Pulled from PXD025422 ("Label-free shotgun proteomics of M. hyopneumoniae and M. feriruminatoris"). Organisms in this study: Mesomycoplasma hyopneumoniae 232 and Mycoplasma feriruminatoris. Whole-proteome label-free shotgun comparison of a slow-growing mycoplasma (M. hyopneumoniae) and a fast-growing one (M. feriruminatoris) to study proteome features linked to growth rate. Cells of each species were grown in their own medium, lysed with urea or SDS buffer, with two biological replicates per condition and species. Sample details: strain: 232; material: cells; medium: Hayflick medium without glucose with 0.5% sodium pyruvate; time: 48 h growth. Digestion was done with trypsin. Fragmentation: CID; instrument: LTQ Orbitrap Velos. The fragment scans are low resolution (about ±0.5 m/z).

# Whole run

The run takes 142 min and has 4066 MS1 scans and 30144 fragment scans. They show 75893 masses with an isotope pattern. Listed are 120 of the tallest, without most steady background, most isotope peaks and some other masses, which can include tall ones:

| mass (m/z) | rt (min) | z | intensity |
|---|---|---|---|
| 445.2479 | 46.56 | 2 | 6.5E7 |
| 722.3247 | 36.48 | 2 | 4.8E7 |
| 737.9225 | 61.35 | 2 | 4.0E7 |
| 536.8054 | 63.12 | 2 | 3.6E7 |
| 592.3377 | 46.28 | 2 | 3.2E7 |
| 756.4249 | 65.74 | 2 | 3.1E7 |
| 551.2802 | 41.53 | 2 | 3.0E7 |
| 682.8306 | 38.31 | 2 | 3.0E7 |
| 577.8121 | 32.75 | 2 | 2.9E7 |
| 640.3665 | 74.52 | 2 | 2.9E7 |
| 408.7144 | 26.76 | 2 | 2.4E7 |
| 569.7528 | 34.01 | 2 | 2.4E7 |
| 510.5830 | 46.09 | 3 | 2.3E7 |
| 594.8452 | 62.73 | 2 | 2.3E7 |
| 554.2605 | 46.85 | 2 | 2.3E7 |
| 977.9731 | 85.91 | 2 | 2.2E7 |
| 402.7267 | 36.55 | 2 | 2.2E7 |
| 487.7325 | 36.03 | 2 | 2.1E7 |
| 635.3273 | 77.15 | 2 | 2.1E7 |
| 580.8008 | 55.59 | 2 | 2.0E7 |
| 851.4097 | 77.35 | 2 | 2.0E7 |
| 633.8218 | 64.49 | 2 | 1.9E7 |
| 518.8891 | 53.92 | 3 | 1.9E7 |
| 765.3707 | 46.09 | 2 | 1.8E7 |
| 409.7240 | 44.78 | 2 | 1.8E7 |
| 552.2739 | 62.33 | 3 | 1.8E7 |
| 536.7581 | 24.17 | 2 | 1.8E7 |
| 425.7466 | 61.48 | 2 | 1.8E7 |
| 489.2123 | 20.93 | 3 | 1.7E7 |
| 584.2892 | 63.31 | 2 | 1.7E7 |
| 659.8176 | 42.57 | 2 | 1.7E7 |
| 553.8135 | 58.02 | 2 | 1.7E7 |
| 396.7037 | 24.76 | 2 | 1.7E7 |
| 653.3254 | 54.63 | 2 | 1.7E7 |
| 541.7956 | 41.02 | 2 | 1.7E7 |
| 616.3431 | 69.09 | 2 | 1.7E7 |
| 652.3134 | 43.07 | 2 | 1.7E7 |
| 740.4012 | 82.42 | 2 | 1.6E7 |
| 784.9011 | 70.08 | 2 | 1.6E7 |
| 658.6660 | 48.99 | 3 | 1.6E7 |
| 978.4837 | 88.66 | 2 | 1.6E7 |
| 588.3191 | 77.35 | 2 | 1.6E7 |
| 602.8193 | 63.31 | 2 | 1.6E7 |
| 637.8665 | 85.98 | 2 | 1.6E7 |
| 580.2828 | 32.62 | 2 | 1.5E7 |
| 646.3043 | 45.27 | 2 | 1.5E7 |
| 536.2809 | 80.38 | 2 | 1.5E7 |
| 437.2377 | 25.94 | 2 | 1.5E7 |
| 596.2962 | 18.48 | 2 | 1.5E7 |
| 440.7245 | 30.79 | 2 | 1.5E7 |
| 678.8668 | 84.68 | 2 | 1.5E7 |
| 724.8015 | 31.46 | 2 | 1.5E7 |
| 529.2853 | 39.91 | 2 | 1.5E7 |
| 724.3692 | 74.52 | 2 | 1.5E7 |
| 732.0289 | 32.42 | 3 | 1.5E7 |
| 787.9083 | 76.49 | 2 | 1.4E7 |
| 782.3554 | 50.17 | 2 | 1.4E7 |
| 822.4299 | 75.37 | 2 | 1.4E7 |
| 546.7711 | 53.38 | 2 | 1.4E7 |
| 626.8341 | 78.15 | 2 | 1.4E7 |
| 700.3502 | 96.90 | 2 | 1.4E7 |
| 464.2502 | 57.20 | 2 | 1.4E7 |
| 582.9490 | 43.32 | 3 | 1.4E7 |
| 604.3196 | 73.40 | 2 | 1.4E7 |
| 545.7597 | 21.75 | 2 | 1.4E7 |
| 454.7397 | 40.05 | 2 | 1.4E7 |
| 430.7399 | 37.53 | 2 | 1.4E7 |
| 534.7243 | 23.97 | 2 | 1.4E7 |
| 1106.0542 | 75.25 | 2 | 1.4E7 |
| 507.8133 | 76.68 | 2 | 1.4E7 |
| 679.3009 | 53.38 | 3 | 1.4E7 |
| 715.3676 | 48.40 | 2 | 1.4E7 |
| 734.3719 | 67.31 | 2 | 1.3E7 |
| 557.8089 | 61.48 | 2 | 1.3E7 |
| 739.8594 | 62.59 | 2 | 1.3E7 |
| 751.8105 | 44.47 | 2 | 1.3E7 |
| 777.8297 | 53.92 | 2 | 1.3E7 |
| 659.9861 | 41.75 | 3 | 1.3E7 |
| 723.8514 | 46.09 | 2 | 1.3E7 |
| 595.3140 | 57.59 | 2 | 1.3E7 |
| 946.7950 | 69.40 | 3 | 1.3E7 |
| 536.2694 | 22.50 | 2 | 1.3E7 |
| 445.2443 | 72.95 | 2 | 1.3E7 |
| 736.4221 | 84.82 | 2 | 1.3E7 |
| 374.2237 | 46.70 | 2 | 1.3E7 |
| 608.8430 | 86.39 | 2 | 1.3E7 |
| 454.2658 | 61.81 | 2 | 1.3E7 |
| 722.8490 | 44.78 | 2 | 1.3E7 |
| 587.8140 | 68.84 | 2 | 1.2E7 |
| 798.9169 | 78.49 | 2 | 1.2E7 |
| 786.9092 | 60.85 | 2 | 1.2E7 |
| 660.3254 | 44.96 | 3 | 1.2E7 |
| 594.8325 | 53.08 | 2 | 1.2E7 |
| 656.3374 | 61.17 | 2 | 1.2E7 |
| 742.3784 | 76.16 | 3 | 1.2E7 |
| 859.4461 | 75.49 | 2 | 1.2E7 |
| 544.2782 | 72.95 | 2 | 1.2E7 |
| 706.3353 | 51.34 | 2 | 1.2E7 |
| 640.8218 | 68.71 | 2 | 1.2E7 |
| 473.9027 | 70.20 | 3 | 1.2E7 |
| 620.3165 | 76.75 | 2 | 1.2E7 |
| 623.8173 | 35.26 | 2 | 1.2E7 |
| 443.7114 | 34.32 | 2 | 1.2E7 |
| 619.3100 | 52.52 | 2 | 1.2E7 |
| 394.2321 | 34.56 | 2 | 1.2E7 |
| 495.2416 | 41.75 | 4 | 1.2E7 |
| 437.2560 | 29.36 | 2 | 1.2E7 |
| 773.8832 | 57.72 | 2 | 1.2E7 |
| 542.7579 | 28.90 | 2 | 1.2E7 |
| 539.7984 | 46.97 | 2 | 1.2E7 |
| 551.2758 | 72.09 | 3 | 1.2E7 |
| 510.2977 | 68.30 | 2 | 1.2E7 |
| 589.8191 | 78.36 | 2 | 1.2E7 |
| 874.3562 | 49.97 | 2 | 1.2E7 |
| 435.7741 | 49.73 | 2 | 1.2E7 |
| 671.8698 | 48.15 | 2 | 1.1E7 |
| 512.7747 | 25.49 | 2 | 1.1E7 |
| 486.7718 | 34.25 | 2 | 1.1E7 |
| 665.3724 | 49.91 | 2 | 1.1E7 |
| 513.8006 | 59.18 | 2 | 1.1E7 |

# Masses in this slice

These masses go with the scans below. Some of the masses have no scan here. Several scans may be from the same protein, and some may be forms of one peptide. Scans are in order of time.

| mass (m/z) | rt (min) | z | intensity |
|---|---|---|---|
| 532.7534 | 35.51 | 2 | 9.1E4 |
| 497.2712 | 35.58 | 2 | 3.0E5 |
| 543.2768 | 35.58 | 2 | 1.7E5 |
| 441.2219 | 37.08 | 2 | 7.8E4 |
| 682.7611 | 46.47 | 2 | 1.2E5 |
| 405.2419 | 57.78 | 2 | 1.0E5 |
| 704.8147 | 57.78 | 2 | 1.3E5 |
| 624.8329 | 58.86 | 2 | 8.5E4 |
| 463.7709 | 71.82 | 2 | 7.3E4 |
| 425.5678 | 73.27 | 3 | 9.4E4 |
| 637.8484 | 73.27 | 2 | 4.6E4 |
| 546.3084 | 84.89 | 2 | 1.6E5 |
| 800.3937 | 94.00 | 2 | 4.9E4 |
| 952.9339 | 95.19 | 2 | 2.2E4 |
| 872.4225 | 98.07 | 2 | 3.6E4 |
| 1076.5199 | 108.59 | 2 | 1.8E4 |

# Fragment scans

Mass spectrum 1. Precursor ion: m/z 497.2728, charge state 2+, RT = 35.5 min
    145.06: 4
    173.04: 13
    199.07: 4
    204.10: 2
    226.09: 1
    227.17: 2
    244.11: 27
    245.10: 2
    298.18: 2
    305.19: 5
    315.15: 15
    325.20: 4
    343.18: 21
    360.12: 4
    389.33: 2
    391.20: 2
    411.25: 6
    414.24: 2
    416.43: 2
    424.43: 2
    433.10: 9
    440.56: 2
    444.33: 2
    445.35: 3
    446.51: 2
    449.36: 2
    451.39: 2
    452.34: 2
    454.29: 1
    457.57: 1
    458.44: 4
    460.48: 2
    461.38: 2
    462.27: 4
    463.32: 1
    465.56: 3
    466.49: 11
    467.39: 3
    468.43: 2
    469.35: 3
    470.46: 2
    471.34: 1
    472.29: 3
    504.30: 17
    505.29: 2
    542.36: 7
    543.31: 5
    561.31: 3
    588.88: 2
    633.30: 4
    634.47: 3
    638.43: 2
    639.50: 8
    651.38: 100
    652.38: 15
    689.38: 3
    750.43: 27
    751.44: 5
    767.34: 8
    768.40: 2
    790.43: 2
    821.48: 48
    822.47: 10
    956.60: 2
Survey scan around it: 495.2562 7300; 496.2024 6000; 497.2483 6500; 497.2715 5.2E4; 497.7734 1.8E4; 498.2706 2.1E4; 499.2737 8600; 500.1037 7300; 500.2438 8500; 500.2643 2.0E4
Fragment matches: y2 +GK at 204.10, y3 +T at 305.19, y4 +Q at 433.10, y5 +A at 504.30, y6 +F at 651.38, y7 +V at 750.43, y8 +A at 821.48, y8²⁺ at 411.25, b2 +TA at 173.04, b3 +A at 244.11, b4 +V at 343.18, b6 +FA at 561.31, b7 +Q at 689.38, b8 +T at 790.43, y6-H2O at 633.30, b4-H2O at 325.20, b5-H2O at 472.29, a2 at 145.06, a4 at 315.15, a5 at 462.27, y5 M+1 at 505.29, y6 M+1 at 652.38, y7 M+1 at 751.44, y8 M+1 at 822.47
Peptide candidates: {"TAAVFAQTGK": "99%"}

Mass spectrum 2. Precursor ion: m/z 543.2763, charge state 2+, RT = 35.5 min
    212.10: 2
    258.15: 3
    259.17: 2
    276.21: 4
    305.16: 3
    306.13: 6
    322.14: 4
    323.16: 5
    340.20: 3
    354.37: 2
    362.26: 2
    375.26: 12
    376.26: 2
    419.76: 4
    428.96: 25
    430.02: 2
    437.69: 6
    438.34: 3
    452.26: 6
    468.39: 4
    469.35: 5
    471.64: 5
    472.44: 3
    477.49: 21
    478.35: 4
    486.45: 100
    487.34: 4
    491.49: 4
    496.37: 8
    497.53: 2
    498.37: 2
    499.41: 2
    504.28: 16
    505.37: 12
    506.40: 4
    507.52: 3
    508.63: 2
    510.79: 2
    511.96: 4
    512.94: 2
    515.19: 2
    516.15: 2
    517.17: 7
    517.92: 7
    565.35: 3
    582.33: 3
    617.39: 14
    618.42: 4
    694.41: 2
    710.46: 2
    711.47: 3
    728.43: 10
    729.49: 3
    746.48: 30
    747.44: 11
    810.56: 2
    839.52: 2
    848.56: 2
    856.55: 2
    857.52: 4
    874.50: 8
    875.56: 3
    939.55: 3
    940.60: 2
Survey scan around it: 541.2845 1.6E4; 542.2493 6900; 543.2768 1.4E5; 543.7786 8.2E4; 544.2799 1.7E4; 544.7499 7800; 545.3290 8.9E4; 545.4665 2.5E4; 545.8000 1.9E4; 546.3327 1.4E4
Fragment matches: y2 +EK at 276.21, y3 +V at 375.26, y4 +E at 504.28, y5 +L at 617.39, y6 +E at 746.48, y7 +Q at 874.50, y8²⁺ +P at 486.45, b2 +NP at 212.10, b3 +Q at 340.20, b4 +E at 469.35, b5 +L at 582.33, b6 +E at 711.47, b7 +V at 810.56, b8 +E at 939.55, y2-H2O at 258.15, y6-H2O at 728.43, y7-NH3 at 857.52, y7-H2O²⁺ at 428.96, y8-H2O²⁺ at 477.49, b3-H2O at 322.14, b3-NH3 at 323.16, b4-NH3 at 452.26, b5-NH3 at 565.35, b6-NH3 at 694.41, y3 M+1 at 376.26, y5 M+1 at 618.42, y6 M+1 at 747.44, y7 M+1 at 875.56, b8 M+1 at 940.60
Peptide candidates: {"NPQELEVEK": "99%"}

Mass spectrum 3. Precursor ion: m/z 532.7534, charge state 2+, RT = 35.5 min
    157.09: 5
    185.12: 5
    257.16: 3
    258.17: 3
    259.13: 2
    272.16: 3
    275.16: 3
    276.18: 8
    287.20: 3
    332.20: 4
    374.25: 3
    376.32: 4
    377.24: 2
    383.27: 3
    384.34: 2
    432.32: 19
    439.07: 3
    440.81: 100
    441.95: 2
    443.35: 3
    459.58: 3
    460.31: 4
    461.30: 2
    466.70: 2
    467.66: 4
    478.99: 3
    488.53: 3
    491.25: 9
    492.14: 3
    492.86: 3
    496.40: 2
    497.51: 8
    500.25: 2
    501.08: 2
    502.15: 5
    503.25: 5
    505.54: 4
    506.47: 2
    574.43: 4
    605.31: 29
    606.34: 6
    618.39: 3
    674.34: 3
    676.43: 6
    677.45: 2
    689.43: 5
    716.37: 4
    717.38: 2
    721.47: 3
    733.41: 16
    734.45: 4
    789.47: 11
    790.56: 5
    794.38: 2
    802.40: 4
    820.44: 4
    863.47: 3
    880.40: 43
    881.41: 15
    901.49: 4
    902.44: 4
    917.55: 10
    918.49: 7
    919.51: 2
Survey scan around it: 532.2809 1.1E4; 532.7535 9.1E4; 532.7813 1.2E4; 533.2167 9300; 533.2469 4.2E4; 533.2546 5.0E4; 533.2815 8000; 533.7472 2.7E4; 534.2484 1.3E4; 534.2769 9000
Fragment matches: y4 at 376.32, y5 +N(deam) at 491.25, y6 +N at 605.31, y7 +Q at 733.41, y8 +F at 880.40, y8²⁺ at 440.81, y9²⁺ +I at 497.51, b2 +AI at 185.12, b3 +F at 332.20, b4 +Q at 460.31, b5 +N at 574.43, b6 +N(deam) at 689.43, b9 +GGD at 918.49, y7-NH3 at 716.37, b4-NH3 at 443.35, b9-NH3 at 901.49, a2 at 157.09, a4 at 432.32, y5 M+1 at 492.14, y6 M+1 at 606.34, y7-NH3 M+1 at 717.38, y7 M+1 at 734.45, y8 M+1 at 881.41, b9 M+1 at 919.51
Peptide candidates: {"AIFQNN(deam)GGDK": "98%"}

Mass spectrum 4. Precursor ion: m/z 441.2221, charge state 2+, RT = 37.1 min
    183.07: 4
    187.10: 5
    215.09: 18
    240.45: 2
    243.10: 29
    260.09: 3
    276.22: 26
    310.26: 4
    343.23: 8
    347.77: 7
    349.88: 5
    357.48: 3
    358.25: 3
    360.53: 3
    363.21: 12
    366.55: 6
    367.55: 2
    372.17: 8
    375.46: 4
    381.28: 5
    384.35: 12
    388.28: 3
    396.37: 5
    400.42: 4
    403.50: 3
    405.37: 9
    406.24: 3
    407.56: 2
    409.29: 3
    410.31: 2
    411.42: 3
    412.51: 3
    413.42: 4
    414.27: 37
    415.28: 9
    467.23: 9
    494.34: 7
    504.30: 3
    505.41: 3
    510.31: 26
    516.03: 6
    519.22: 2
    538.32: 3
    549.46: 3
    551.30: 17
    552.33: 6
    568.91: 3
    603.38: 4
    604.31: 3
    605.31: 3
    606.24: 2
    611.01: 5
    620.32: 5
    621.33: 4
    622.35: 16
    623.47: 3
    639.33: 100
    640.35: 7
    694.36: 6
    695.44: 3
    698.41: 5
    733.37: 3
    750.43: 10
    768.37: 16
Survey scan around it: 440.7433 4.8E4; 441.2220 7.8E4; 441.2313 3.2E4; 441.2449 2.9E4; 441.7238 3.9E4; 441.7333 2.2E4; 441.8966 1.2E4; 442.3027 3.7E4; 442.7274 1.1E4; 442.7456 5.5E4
Fragment matches: y2 +TR at 276.22, y3 +S at 363.21, y4 +F at 510.31, y5 +E at 639.33, y6 +E at 768.37, b2 +IE at 243.10, b3 +E at 372.17, b4 +F at 519.22, y5-NH3 at 622.35, y6-H2O at 750.43, a2 at 215.09, y5-NH3 M+1 at 623.47, y5 M+1 at 640.35
Peptide candidates: {"IEEFSTR": "80%"}

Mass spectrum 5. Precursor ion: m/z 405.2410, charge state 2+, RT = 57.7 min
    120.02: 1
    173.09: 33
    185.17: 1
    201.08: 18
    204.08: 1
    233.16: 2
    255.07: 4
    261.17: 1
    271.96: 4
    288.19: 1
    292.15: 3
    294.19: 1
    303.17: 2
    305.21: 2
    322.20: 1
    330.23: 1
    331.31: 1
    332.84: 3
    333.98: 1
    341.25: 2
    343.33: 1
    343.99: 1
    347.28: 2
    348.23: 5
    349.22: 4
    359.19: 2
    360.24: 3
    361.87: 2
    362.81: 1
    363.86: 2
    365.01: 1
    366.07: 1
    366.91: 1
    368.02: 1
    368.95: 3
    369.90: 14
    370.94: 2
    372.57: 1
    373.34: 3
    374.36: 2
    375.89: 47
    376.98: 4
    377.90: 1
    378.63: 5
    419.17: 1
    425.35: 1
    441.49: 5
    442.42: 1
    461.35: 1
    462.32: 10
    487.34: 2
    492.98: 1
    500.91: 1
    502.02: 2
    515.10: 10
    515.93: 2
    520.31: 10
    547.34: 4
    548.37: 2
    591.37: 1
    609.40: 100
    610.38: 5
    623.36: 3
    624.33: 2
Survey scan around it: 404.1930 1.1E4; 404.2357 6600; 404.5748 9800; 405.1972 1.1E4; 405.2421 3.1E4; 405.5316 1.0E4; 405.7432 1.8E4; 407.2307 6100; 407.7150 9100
Fragment matches: y3 +TTK at 349.22, y4 +L at 462.32, y5 +F at 609.40, y5²⁺ at 305.21, b2 +SL at 201.08, b3 +F at 348.23, a2 at 173.09, y5 M+1 at 610.38
Peptide candidates: {"SLFLTTK": "90%"}

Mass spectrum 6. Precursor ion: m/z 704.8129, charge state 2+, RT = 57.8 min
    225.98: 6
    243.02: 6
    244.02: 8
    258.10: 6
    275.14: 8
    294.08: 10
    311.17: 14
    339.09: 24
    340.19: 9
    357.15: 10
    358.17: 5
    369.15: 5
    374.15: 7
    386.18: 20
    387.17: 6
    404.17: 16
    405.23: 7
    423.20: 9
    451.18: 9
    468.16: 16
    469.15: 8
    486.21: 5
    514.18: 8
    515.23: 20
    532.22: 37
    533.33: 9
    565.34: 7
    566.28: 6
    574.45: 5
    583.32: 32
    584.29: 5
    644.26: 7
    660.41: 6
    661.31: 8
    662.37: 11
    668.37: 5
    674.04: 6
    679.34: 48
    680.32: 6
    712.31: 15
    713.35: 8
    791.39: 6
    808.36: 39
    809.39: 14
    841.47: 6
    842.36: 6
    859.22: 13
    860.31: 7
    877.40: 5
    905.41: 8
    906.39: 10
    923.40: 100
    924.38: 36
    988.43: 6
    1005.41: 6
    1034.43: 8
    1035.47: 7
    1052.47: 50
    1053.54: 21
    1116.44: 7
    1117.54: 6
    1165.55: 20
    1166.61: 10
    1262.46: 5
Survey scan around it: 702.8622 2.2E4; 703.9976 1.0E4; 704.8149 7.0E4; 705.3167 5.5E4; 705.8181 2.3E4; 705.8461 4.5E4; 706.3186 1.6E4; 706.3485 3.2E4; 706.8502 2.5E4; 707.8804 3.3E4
Fragment matches: y2 +QK at 275.14, y3 +E at 404.17, y4 +Q at 532.22, y5 +F at 679.34, y6 +E at 808.36, y7 +D at 923.40, y8 +E at 1052.47, y9 +L at 1165.55, y9²⁺ at 583.32, b2 +EN at 244.02, b3 +L at 357.15, b4 +E at 486.21, b7 +DEF at 877.40, b8 +Q at 1005.41, b10 +EQ at 1262.46, y2-NH3 at 258.10, y3-H2O at 386.18, y4-H2O at 514.18, y4-NH3 at 515.23, y5-H2O at 661.31, y5-NH3 at 662.37, y6-NH3 at 791.39, y7-H2O at 905.41, y7-NH3 at 906.39, y8-H2O at 1034.43, b2-H2O at 225.98, b3-H2O at 339.09, b4-H2O at 468.16, b6-H2O at 712.31, b8-NH3 at 988.43, b9-H2O at 1116.44, y4 M+1 at 533.33, y5 M+1 at 680.32, y6 M+1 at 809.39, y7 M+1 at 924.38, y8 M+1 at 1053.54, y9 M+1 at 1166.61
Peptide candidates: {"ENLEDEFQEQK": "99%"}

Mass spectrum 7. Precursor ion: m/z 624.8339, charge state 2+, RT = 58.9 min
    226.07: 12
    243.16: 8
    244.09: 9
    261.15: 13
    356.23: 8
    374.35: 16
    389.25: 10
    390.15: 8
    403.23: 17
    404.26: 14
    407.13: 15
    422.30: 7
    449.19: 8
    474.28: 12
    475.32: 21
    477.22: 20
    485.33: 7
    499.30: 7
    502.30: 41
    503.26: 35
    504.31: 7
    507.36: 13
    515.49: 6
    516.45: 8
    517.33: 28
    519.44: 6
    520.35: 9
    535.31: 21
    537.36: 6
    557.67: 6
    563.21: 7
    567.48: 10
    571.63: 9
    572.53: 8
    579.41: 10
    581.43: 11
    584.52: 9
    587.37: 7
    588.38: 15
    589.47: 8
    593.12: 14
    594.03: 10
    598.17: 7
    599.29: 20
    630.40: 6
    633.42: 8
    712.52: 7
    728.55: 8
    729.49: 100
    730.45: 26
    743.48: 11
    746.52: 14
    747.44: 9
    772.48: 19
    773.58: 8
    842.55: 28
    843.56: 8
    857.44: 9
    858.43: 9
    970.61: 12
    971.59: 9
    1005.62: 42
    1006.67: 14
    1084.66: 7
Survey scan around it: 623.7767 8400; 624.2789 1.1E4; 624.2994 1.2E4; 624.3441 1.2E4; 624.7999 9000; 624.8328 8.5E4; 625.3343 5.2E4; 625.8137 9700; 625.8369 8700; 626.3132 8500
Fragment matches: y2 +NK at 261.15, y3 +I at 374.35, y4 +Q at 502.30, y6 +IN at 729.49, y7 +I at 842.55, y8 +Y at 1005.62, b2 +QD at 244.09, b3 +Y at 407.13, b4 +I at 520.35, b5 +I at 633.42, y2-H2O at 243.16, y3-H2O at 356.23, y4-NH3 at 485.33, y6-NH3 at 712.52, b2-H2O at 226.07, b3-H2O at 389.25, b7-H2O at 857.44, b8-H2O at 970.61, b9-H2O at 1084.66, y6 M+1 at 730.45, y7 M+1 at 843.56, b8-H2O M+1 at 971.59, y8 M+1 at 1006.67
Peptide candidates: {"QDYIINQINK": "95%"}

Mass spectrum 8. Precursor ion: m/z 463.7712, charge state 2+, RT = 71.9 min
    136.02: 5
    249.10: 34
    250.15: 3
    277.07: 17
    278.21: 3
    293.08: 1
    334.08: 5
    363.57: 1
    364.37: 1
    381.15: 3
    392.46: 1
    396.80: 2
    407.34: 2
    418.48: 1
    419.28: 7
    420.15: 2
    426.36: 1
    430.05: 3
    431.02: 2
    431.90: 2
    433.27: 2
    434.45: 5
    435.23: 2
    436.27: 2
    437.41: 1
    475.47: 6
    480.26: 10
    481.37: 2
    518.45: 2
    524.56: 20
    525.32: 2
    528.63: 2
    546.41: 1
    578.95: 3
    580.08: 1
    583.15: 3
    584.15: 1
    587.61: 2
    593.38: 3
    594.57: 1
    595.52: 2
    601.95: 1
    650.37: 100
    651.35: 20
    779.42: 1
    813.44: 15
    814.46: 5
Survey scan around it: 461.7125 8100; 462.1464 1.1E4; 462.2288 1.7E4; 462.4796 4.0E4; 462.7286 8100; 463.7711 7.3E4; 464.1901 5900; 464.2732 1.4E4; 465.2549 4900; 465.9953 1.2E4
Fragment matches: y3 +FSK at 381.15, y4 +V at 480.26, y5 +I at 593.38, y6 +G at 650.37, y7 +Y at 813.44, y7²⁺ at 407.34, b2 +IY at 277.07, b3 +G at 334.08, a2 at 249.10, a4 at 419.28, immonium Y at 136.02, y4 M+1 at 481.37, y5 M+1 at 594.57, y6 M+1 at 651.35, y7 M+1 at 814.46
Peptide candidates: {"IYGIVFSK": "99%"}

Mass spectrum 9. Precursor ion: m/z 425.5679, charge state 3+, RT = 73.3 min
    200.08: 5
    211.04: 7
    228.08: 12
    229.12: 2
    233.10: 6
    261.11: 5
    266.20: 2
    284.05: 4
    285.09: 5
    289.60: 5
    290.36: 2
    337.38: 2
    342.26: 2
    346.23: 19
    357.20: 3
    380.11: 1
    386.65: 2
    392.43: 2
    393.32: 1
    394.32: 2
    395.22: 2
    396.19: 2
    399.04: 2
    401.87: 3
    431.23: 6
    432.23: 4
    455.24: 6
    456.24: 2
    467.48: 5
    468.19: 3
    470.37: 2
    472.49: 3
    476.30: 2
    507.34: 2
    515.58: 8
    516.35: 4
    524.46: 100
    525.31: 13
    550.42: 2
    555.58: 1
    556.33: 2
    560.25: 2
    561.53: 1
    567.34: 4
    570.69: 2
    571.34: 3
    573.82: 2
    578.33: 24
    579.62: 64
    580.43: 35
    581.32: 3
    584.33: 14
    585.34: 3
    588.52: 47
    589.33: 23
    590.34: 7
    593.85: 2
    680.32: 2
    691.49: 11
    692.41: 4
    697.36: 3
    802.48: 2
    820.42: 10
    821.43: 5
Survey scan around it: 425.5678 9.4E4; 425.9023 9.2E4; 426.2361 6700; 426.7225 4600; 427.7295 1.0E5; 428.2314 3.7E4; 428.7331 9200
Fragment matches: y3 +FHK at 431.23, y4 +F at 578.33, y4²⁺ at 289.60, y5 +I at 691.49, y5²⁺ at 346.23, y6 +E at 820.42, y8²⁺ +NI at 524.46, y9²⁺ +Q at 588.52, b2 +VQ at 228.08, b3 +N at 342.26, b4 +I at 455.24, b5 +E at 584.33, b6 +I at 697.36, a2 at 200.08, b4 M+1 at 456.24, b5 M+1 at 585.34, y5 M+1 at 692.41, y6 M+1 at 821.43
Peptide candidates: {"VQNIEIFFHK": "99%"}

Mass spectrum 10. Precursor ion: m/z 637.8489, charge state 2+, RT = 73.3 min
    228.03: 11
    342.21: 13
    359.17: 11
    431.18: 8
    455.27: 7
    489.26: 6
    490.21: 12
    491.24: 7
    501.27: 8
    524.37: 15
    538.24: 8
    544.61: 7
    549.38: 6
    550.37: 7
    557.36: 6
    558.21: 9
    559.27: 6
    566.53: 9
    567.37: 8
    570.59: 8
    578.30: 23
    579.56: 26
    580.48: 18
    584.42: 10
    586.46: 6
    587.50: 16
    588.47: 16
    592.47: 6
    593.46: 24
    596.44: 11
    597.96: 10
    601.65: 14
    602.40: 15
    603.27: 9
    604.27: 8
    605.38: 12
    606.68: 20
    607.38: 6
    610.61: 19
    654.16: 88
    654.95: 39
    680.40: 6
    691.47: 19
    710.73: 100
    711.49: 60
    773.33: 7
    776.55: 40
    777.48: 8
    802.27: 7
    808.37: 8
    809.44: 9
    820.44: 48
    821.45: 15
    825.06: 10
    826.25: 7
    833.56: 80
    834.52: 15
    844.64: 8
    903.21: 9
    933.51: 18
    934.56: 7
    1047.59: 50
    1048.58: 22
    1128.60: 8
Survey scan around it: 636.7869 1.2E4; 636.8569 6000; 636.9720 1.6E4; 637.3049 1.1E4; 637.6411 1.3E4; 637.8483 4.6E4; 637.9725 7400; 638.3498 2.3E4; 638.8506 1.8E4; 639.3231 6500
The same neutral mass as scan 9, in a different charge state and at about the same time. Recurring here: that scan's b4, b5, y3, y4, y5, y6, y8²⁺ and y9²⁺.
Fragment matches: y3 +FHK at 431.18, y4 +F at 578.30, y5 +I at 691.47, y6 +E at 820.44, y7 +I at 933.51, y8 +N at 1047.59, y8²⁺ at 524.37, y9²⁺ +Q at 588.47, b2 +VQ at 228.03, b3 +N at 342.21, b4 +I at 455.27, b5 +E at 584.42, b7 +IF at 844.64, b9 +FH at 1128.60, b6-NH3 at 680.40, y6 M+1 at 821.45, y7 M+1 at 934.56, y8 M+1 at 1048.58
Peptide candidates: {"VQNIEIFFHK": "99%"}

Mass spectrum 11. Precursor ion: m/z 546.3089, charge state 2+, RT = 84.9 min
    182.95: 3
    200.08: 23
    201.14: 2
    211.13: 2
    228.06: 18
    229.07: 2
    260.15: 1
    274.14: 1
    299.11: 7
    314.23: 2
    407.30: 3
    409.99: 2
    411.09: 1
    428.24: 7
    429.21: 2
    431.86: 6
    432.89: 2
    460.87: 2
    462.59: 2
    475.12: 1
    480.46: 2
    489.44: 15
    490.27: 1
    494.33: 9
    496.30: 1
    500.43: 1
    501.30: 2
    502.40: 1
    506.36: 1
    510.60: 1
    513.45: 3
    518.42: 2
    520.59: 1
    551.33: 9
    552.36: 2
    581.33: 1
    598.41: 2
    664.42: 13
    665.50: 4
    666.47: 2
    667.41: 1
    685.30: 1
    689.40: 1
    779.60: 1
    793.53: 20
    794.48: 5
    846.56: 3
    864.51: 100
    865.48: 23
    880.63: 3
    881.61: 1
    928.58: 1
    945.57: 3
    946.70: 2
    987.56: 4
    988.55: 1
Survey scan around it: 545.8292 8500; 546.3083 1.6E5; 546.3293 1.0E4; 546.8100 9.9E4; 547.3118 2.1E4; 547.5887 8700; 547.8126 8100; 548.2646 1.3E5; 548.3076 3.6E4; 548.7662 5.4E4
Fragment matches: y3 +FLK at 407.30, y4 +S at 494.33, y5 +G at 551.33, y6 +L at 664.42, y7 +E at 793.53, y8 +A at 864.51, y9²⁺ +I at 489.44, b2 +NI at 228.06, b3 +A at 299.11, b4 +E at 428.24, b6 +LG at 598.41, b9 +SFL at 945.57, y8-H2O at 846.56, a2 at 200.08, b4 M+1 at 429.21, y5 M+1 at 552.36, y6 M+1 at 665.50, y7 M+1 at 794.48, y8 M+1 at 865.48, b9 M+1 at 946.70
Peptide candidates: {"NIAELGSFLK": "99%"}

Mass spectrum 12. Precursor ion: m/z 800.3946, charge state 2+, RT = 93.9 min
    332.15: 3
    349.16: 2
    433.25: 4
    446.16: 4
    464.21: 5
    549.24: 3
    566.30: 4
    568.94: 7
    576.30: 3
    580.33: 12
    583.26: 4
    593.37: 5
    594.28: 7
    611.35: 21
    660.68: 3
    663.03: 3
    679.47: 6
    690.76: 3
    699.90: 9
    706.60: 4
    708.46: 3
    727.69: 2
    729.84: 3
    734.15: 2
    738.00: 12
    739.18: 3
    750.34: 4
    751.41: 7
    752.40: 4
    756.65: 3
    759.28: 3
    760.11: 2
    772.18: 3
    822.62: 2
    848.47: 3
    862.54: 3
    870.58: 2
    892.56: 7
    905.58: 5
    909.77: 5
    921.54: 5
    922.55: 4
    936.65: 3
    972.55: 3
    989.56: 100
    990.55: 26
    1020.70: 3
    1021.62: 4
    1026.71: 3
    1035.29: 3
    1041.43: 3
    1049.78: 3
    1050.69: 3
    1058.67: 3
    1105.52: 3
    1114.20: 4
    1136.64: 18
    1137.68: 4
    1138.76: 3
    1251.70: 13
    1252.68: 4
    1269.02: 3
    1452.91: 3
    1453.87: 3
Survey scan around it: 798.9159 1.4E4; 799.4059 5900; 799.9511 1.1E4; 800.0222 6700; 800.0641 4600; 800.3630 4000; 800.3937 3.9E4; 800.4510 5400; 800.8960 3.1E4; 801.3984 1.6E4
Fragment matches: y4 at 433.25, y5 +F at 580.33, y6 +V at 679.47, y8 +VN at 892.56, y9 +P at 989.56, y10 +F at 1136.64, y10²⁺ at 568.94, y11 +D at 1251.70, y12²⁺ +F at 699.90, b3 +SNF at 349.16, b4 +D at 464.21, b5 +F at 611.35, b6 +P at 708.46, b8 +VN at 921.54, y9-NH3 at 972.55, b3-NH3 at 332.15, b4-H2O at 446.16, b5-H2O at 593.37, b5-NH3 at 594.28, a5 at 583.26, b8 M+1 at 922.55, y9 M+1 at 990.55, y10 M+1 at 1137.68, y11 M+1 at 1252.68
Peptide candidates: {"SNFDFPVNVFNATK": "99%"}

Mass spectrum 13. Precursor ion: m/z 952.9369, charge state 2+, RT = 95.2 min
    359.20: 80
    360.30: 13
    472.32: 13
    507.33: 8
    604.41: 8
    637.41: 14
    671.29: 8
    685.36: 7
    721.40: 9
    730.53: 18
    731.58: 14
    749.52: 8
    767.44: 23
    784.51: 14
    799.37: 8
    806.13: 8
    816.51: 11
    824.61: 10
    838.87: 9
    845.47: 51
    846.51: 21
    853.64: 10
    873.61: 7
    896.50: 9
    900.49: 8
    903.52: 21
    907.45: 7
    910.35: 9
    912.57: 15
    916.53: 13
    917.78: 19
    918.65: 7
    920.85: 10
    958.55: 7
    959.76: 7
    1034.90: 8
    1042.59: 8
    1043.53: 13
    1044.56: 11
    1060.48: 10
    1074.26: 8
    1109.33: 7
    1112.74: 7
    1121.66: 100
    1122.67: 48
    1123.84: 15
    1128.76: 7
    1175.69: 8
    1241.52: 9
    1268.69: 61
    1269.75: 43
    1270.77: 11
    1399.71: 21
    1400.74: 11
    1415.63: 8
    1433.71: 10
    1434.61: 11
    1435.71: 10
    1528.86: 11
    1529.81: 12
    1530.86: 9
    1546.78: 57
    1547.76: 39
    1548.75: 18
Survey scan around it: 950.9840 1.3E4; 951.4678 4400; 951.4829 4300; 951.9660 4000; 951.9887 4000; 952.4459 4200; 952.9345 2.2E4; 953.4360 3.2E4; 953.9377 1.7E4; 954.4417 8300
Fragment matches: y3 +PDK at 359.20, y4 +I at 472.32, y6 +EE at 730.53, y7 +D at 845.47, y8 +L at 958.55, y9 +Y at 1121.66, y10 +F at 1268.69, y11 +M at 1399.71, y13²⁺ +YN at 838.87, y14²⁺ +D at 896.50, b5 at 637.41, b6 +F at 784.51, b8 +YL at 1060.48, b9 +D at 1175.69, b11 +EE at 1433.71, b12 +I at 1546.78, b6-NH3 at 767.44, b8-H2O at 1042.59, b8-NH3 at 1043.53, b11-H2O at 1415.63, b12-NH3 at 1529.81, y3 M+1 at 360.30, y7 M+1 at 846.51, b8-NH3 M+1 at 1044.56, y9 M+1 at 1122.67, y10 M+1 at 1269.75, y11 M+1 at 1400.74, b11 M+1 at 1434.61, b12-NH3 M+1 at 1530.86, b12 M+1 at 1547.76
Peptide candidates: {"LDYNMFYLDEEIPDK": "99%"}

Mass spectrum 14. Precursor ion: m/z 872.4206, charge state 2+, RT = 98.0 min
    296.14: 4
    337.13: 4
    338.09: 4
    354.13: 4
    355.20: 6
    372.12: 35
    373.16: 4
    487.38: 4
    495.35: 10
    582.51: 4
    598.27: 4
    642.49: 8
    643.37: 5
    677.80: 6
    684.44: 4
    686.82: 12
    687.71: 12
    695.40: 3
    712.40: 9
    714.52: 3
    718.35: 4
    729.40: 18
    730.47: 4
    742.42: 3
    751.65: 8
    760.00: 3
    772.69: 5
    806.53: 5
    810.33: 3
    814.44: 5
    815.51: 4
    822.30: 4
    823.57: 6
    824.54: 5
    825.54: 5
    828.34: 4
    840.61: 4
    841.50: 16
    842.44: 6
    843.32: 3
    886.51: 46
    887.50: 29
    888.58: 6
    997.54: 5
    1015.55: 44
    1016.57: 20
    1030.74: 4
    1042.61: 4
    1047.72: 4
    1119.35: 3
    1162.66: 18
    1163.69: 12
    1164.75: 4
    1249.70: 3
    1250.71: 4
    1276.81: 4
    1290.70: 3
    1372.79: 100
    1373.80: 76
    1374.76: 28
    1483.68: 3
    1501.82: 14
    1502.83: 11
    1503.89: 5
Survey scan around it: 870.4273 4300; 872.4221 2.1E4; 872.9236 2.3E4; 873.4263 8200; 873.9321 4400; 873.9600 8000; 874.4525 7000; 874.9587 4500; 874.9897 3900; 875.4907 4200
Fragment matches: y4 at 495.35, y5 +F at 642.49, y7 +PF at 886.51, y8 +E at 1015.55, y9 +F at 1162.66, y11 +PL at 1372.79, y11²⁺ at 686.82, y12 +E at 1501.82, b3 +NQE at 372.12, b5 +PL at 582.51, b6 +F at 729.40, b10 at 1249.70, b12 +YA at 1483.68, y8-H2O at 997.54, b3-H2O at 354.13, b3-NH3 at 355.20, b6-NH3 at 712.40, b7-H2O at 840.61, b7-NH3 at 841.50, b3 M+1 at 373.16, b6 M+1 at 730.47, b7-NH3 M+1 at 842.44, y7 M+1 at 887.50, y8 M+1 at 1016.57, y9 M+1 at 1163.69, y11 M+1 at 1373.80, y12 M+1 at 1502.83
Peptide candidates: {"NQEPLFEPFFYANK": "99%"}

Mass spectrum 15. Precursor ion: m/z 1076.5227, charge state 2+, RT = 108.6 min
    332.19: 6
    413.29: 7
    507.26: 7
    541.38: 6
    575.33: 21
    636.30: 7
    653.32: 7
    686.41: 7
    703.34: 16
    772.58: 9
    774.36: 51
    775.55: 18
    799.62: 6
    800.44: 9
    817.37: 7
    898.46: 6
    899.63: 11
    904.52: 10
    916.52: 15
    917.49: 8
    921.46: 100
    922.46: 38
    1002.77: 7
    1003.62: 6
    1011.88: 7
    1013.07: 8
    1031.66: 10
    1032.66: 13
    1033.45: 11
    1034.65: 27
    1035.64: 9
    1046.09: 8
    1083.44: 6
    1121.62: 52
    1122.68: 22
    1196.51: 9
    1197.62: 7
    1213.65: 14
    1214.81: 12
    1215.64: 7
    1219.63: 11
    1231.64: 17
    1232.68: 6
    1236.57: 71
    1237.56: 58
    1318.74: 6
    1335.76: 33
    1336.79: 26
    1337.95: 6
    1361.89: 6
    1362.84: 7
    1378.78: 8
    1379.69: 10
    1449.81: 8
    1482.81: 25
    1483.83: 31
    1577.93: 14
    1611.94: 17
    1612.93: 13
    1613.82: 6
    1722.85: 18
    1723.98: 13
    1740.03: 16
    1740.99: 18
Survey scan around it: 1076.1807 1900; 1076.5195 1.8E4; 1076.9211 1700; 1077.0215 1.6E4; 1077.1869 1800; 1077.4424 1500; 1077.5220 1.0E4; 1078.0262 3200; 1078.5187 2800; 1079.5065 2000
Fragment matches: y3 +GQK at 332.19, y5 +NE at 575.33, y6 +Q at 703.34, y7 +A at 774.36, y8 +F at 921.46, y9 +I at 1034.65, y10 +S at 1121.62, y11 +D at 1236.57, y12 +V at 1335.76, y13 +F at 1482.81, y14 +E at 1611.94, y15 +Q at 1740.03, b4 at 413.29, b5 +Q at 541.38, b7 +EF at 817.37, b8 +V at 916.52, b9 +D at 1031.66, b11 +SI at 1231.64, b12 +F at 1378.78, b13 +A at 1449.81, b14 +Q at 1577.93, y6-NH3 at 686.41, y8-NH3 at 904.52, y11-NH3 at 1219.63, y12-NH3 at 1318.74, y15-NH3 at 1722.85, b6-NH3 at 653.32, b7-H2O at 799.62, b7-NH3 at 800.44, b8-H2O at 898.46, b8-NH3 at 899.63, b11-H2O at 1213.65, b12-NH3 at 1361.89, y7 M+1 at 775.55, b8 M+1 at 917.49, y8 M+1 at 922.46, y9 M+1 at 1035.64, y10 M+1 at 1122.68, b11-H2O M+1 at 1214.81, b11 M+1 at 1232.68, y11 M+1 at 1237.56, y12 M+1 at 1336.79, y14 M+1 at 1612.93, y15-NH3 M+1 at 1723.98, y15 M+1 at 1740.99
Peptide candidates: {"NQGIQEFVDSIFAQNEGQK": "99%"}

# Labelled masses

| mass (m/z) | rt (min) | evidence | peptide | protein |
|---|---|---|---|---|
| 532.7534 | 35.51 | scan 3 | AIFQNN(deam)GGDK | mhp652 |
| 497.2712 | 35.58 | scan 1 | TAAVFAQTGK | mhp652 |
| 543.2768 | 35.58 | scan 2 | NPQELEVEK | mhp466 |
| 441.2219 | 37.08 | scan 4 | IEEFSTR (uncertain) | mhp466, if the peptide is right |
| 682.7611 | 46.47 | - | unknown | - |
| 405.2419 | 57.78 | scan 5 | SLFLTTK | mhp652 |
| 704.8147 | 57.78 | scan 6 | ENLEDEFQEQK | mhp466 |
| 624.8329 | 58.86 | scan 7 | QDYIINQINK | mhp466 |
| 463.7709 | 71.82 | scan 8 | IYGIVFSK | mhp652 |
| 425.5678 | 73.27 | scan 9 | VQNIEIFFHK | mhp652 |
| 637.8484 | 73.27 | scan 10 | VQNIEIFFHK | mhp652 |
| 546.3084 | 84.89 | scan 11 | NIAELGSFLK | mhp652 |
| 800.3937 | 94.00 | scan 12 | SNFDFPVNVFNATK | mhp652 |
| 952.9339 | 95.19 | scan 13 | LDYNMFYLDEEIPDK | mhp466 |
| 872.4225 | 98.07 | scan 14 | NQEPLFEPFFYANK | mhp466 |
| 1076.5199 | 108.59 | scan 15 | NQGIQEFVDSIFAQNEGQK | mhp466 |

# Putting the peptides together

- Scans 1, 3, 5, 8, 9, 10, 11 and 12: 7 peptides of Phospholipid/glycerol acyltransferase domain-containing protein (mhp652, Q5ZZQ5, Mesomycoplasma hyopneumoniae). These scans cover residues 137-146, 153-160, 166-179, 205-214, 218-234 and 236-245 of its 245 residues.
- Scans 2, 6, 7, 13, 14 and 15: 6 peptides of Lipoprotein (mhp466, Q600I9, Mesomycoplasma hyopneumoniae). These scans cover residues 42-70, 140-148, 204-218, 246-256 and 569-582 of its 687 residues. Scan 4 may belong here too.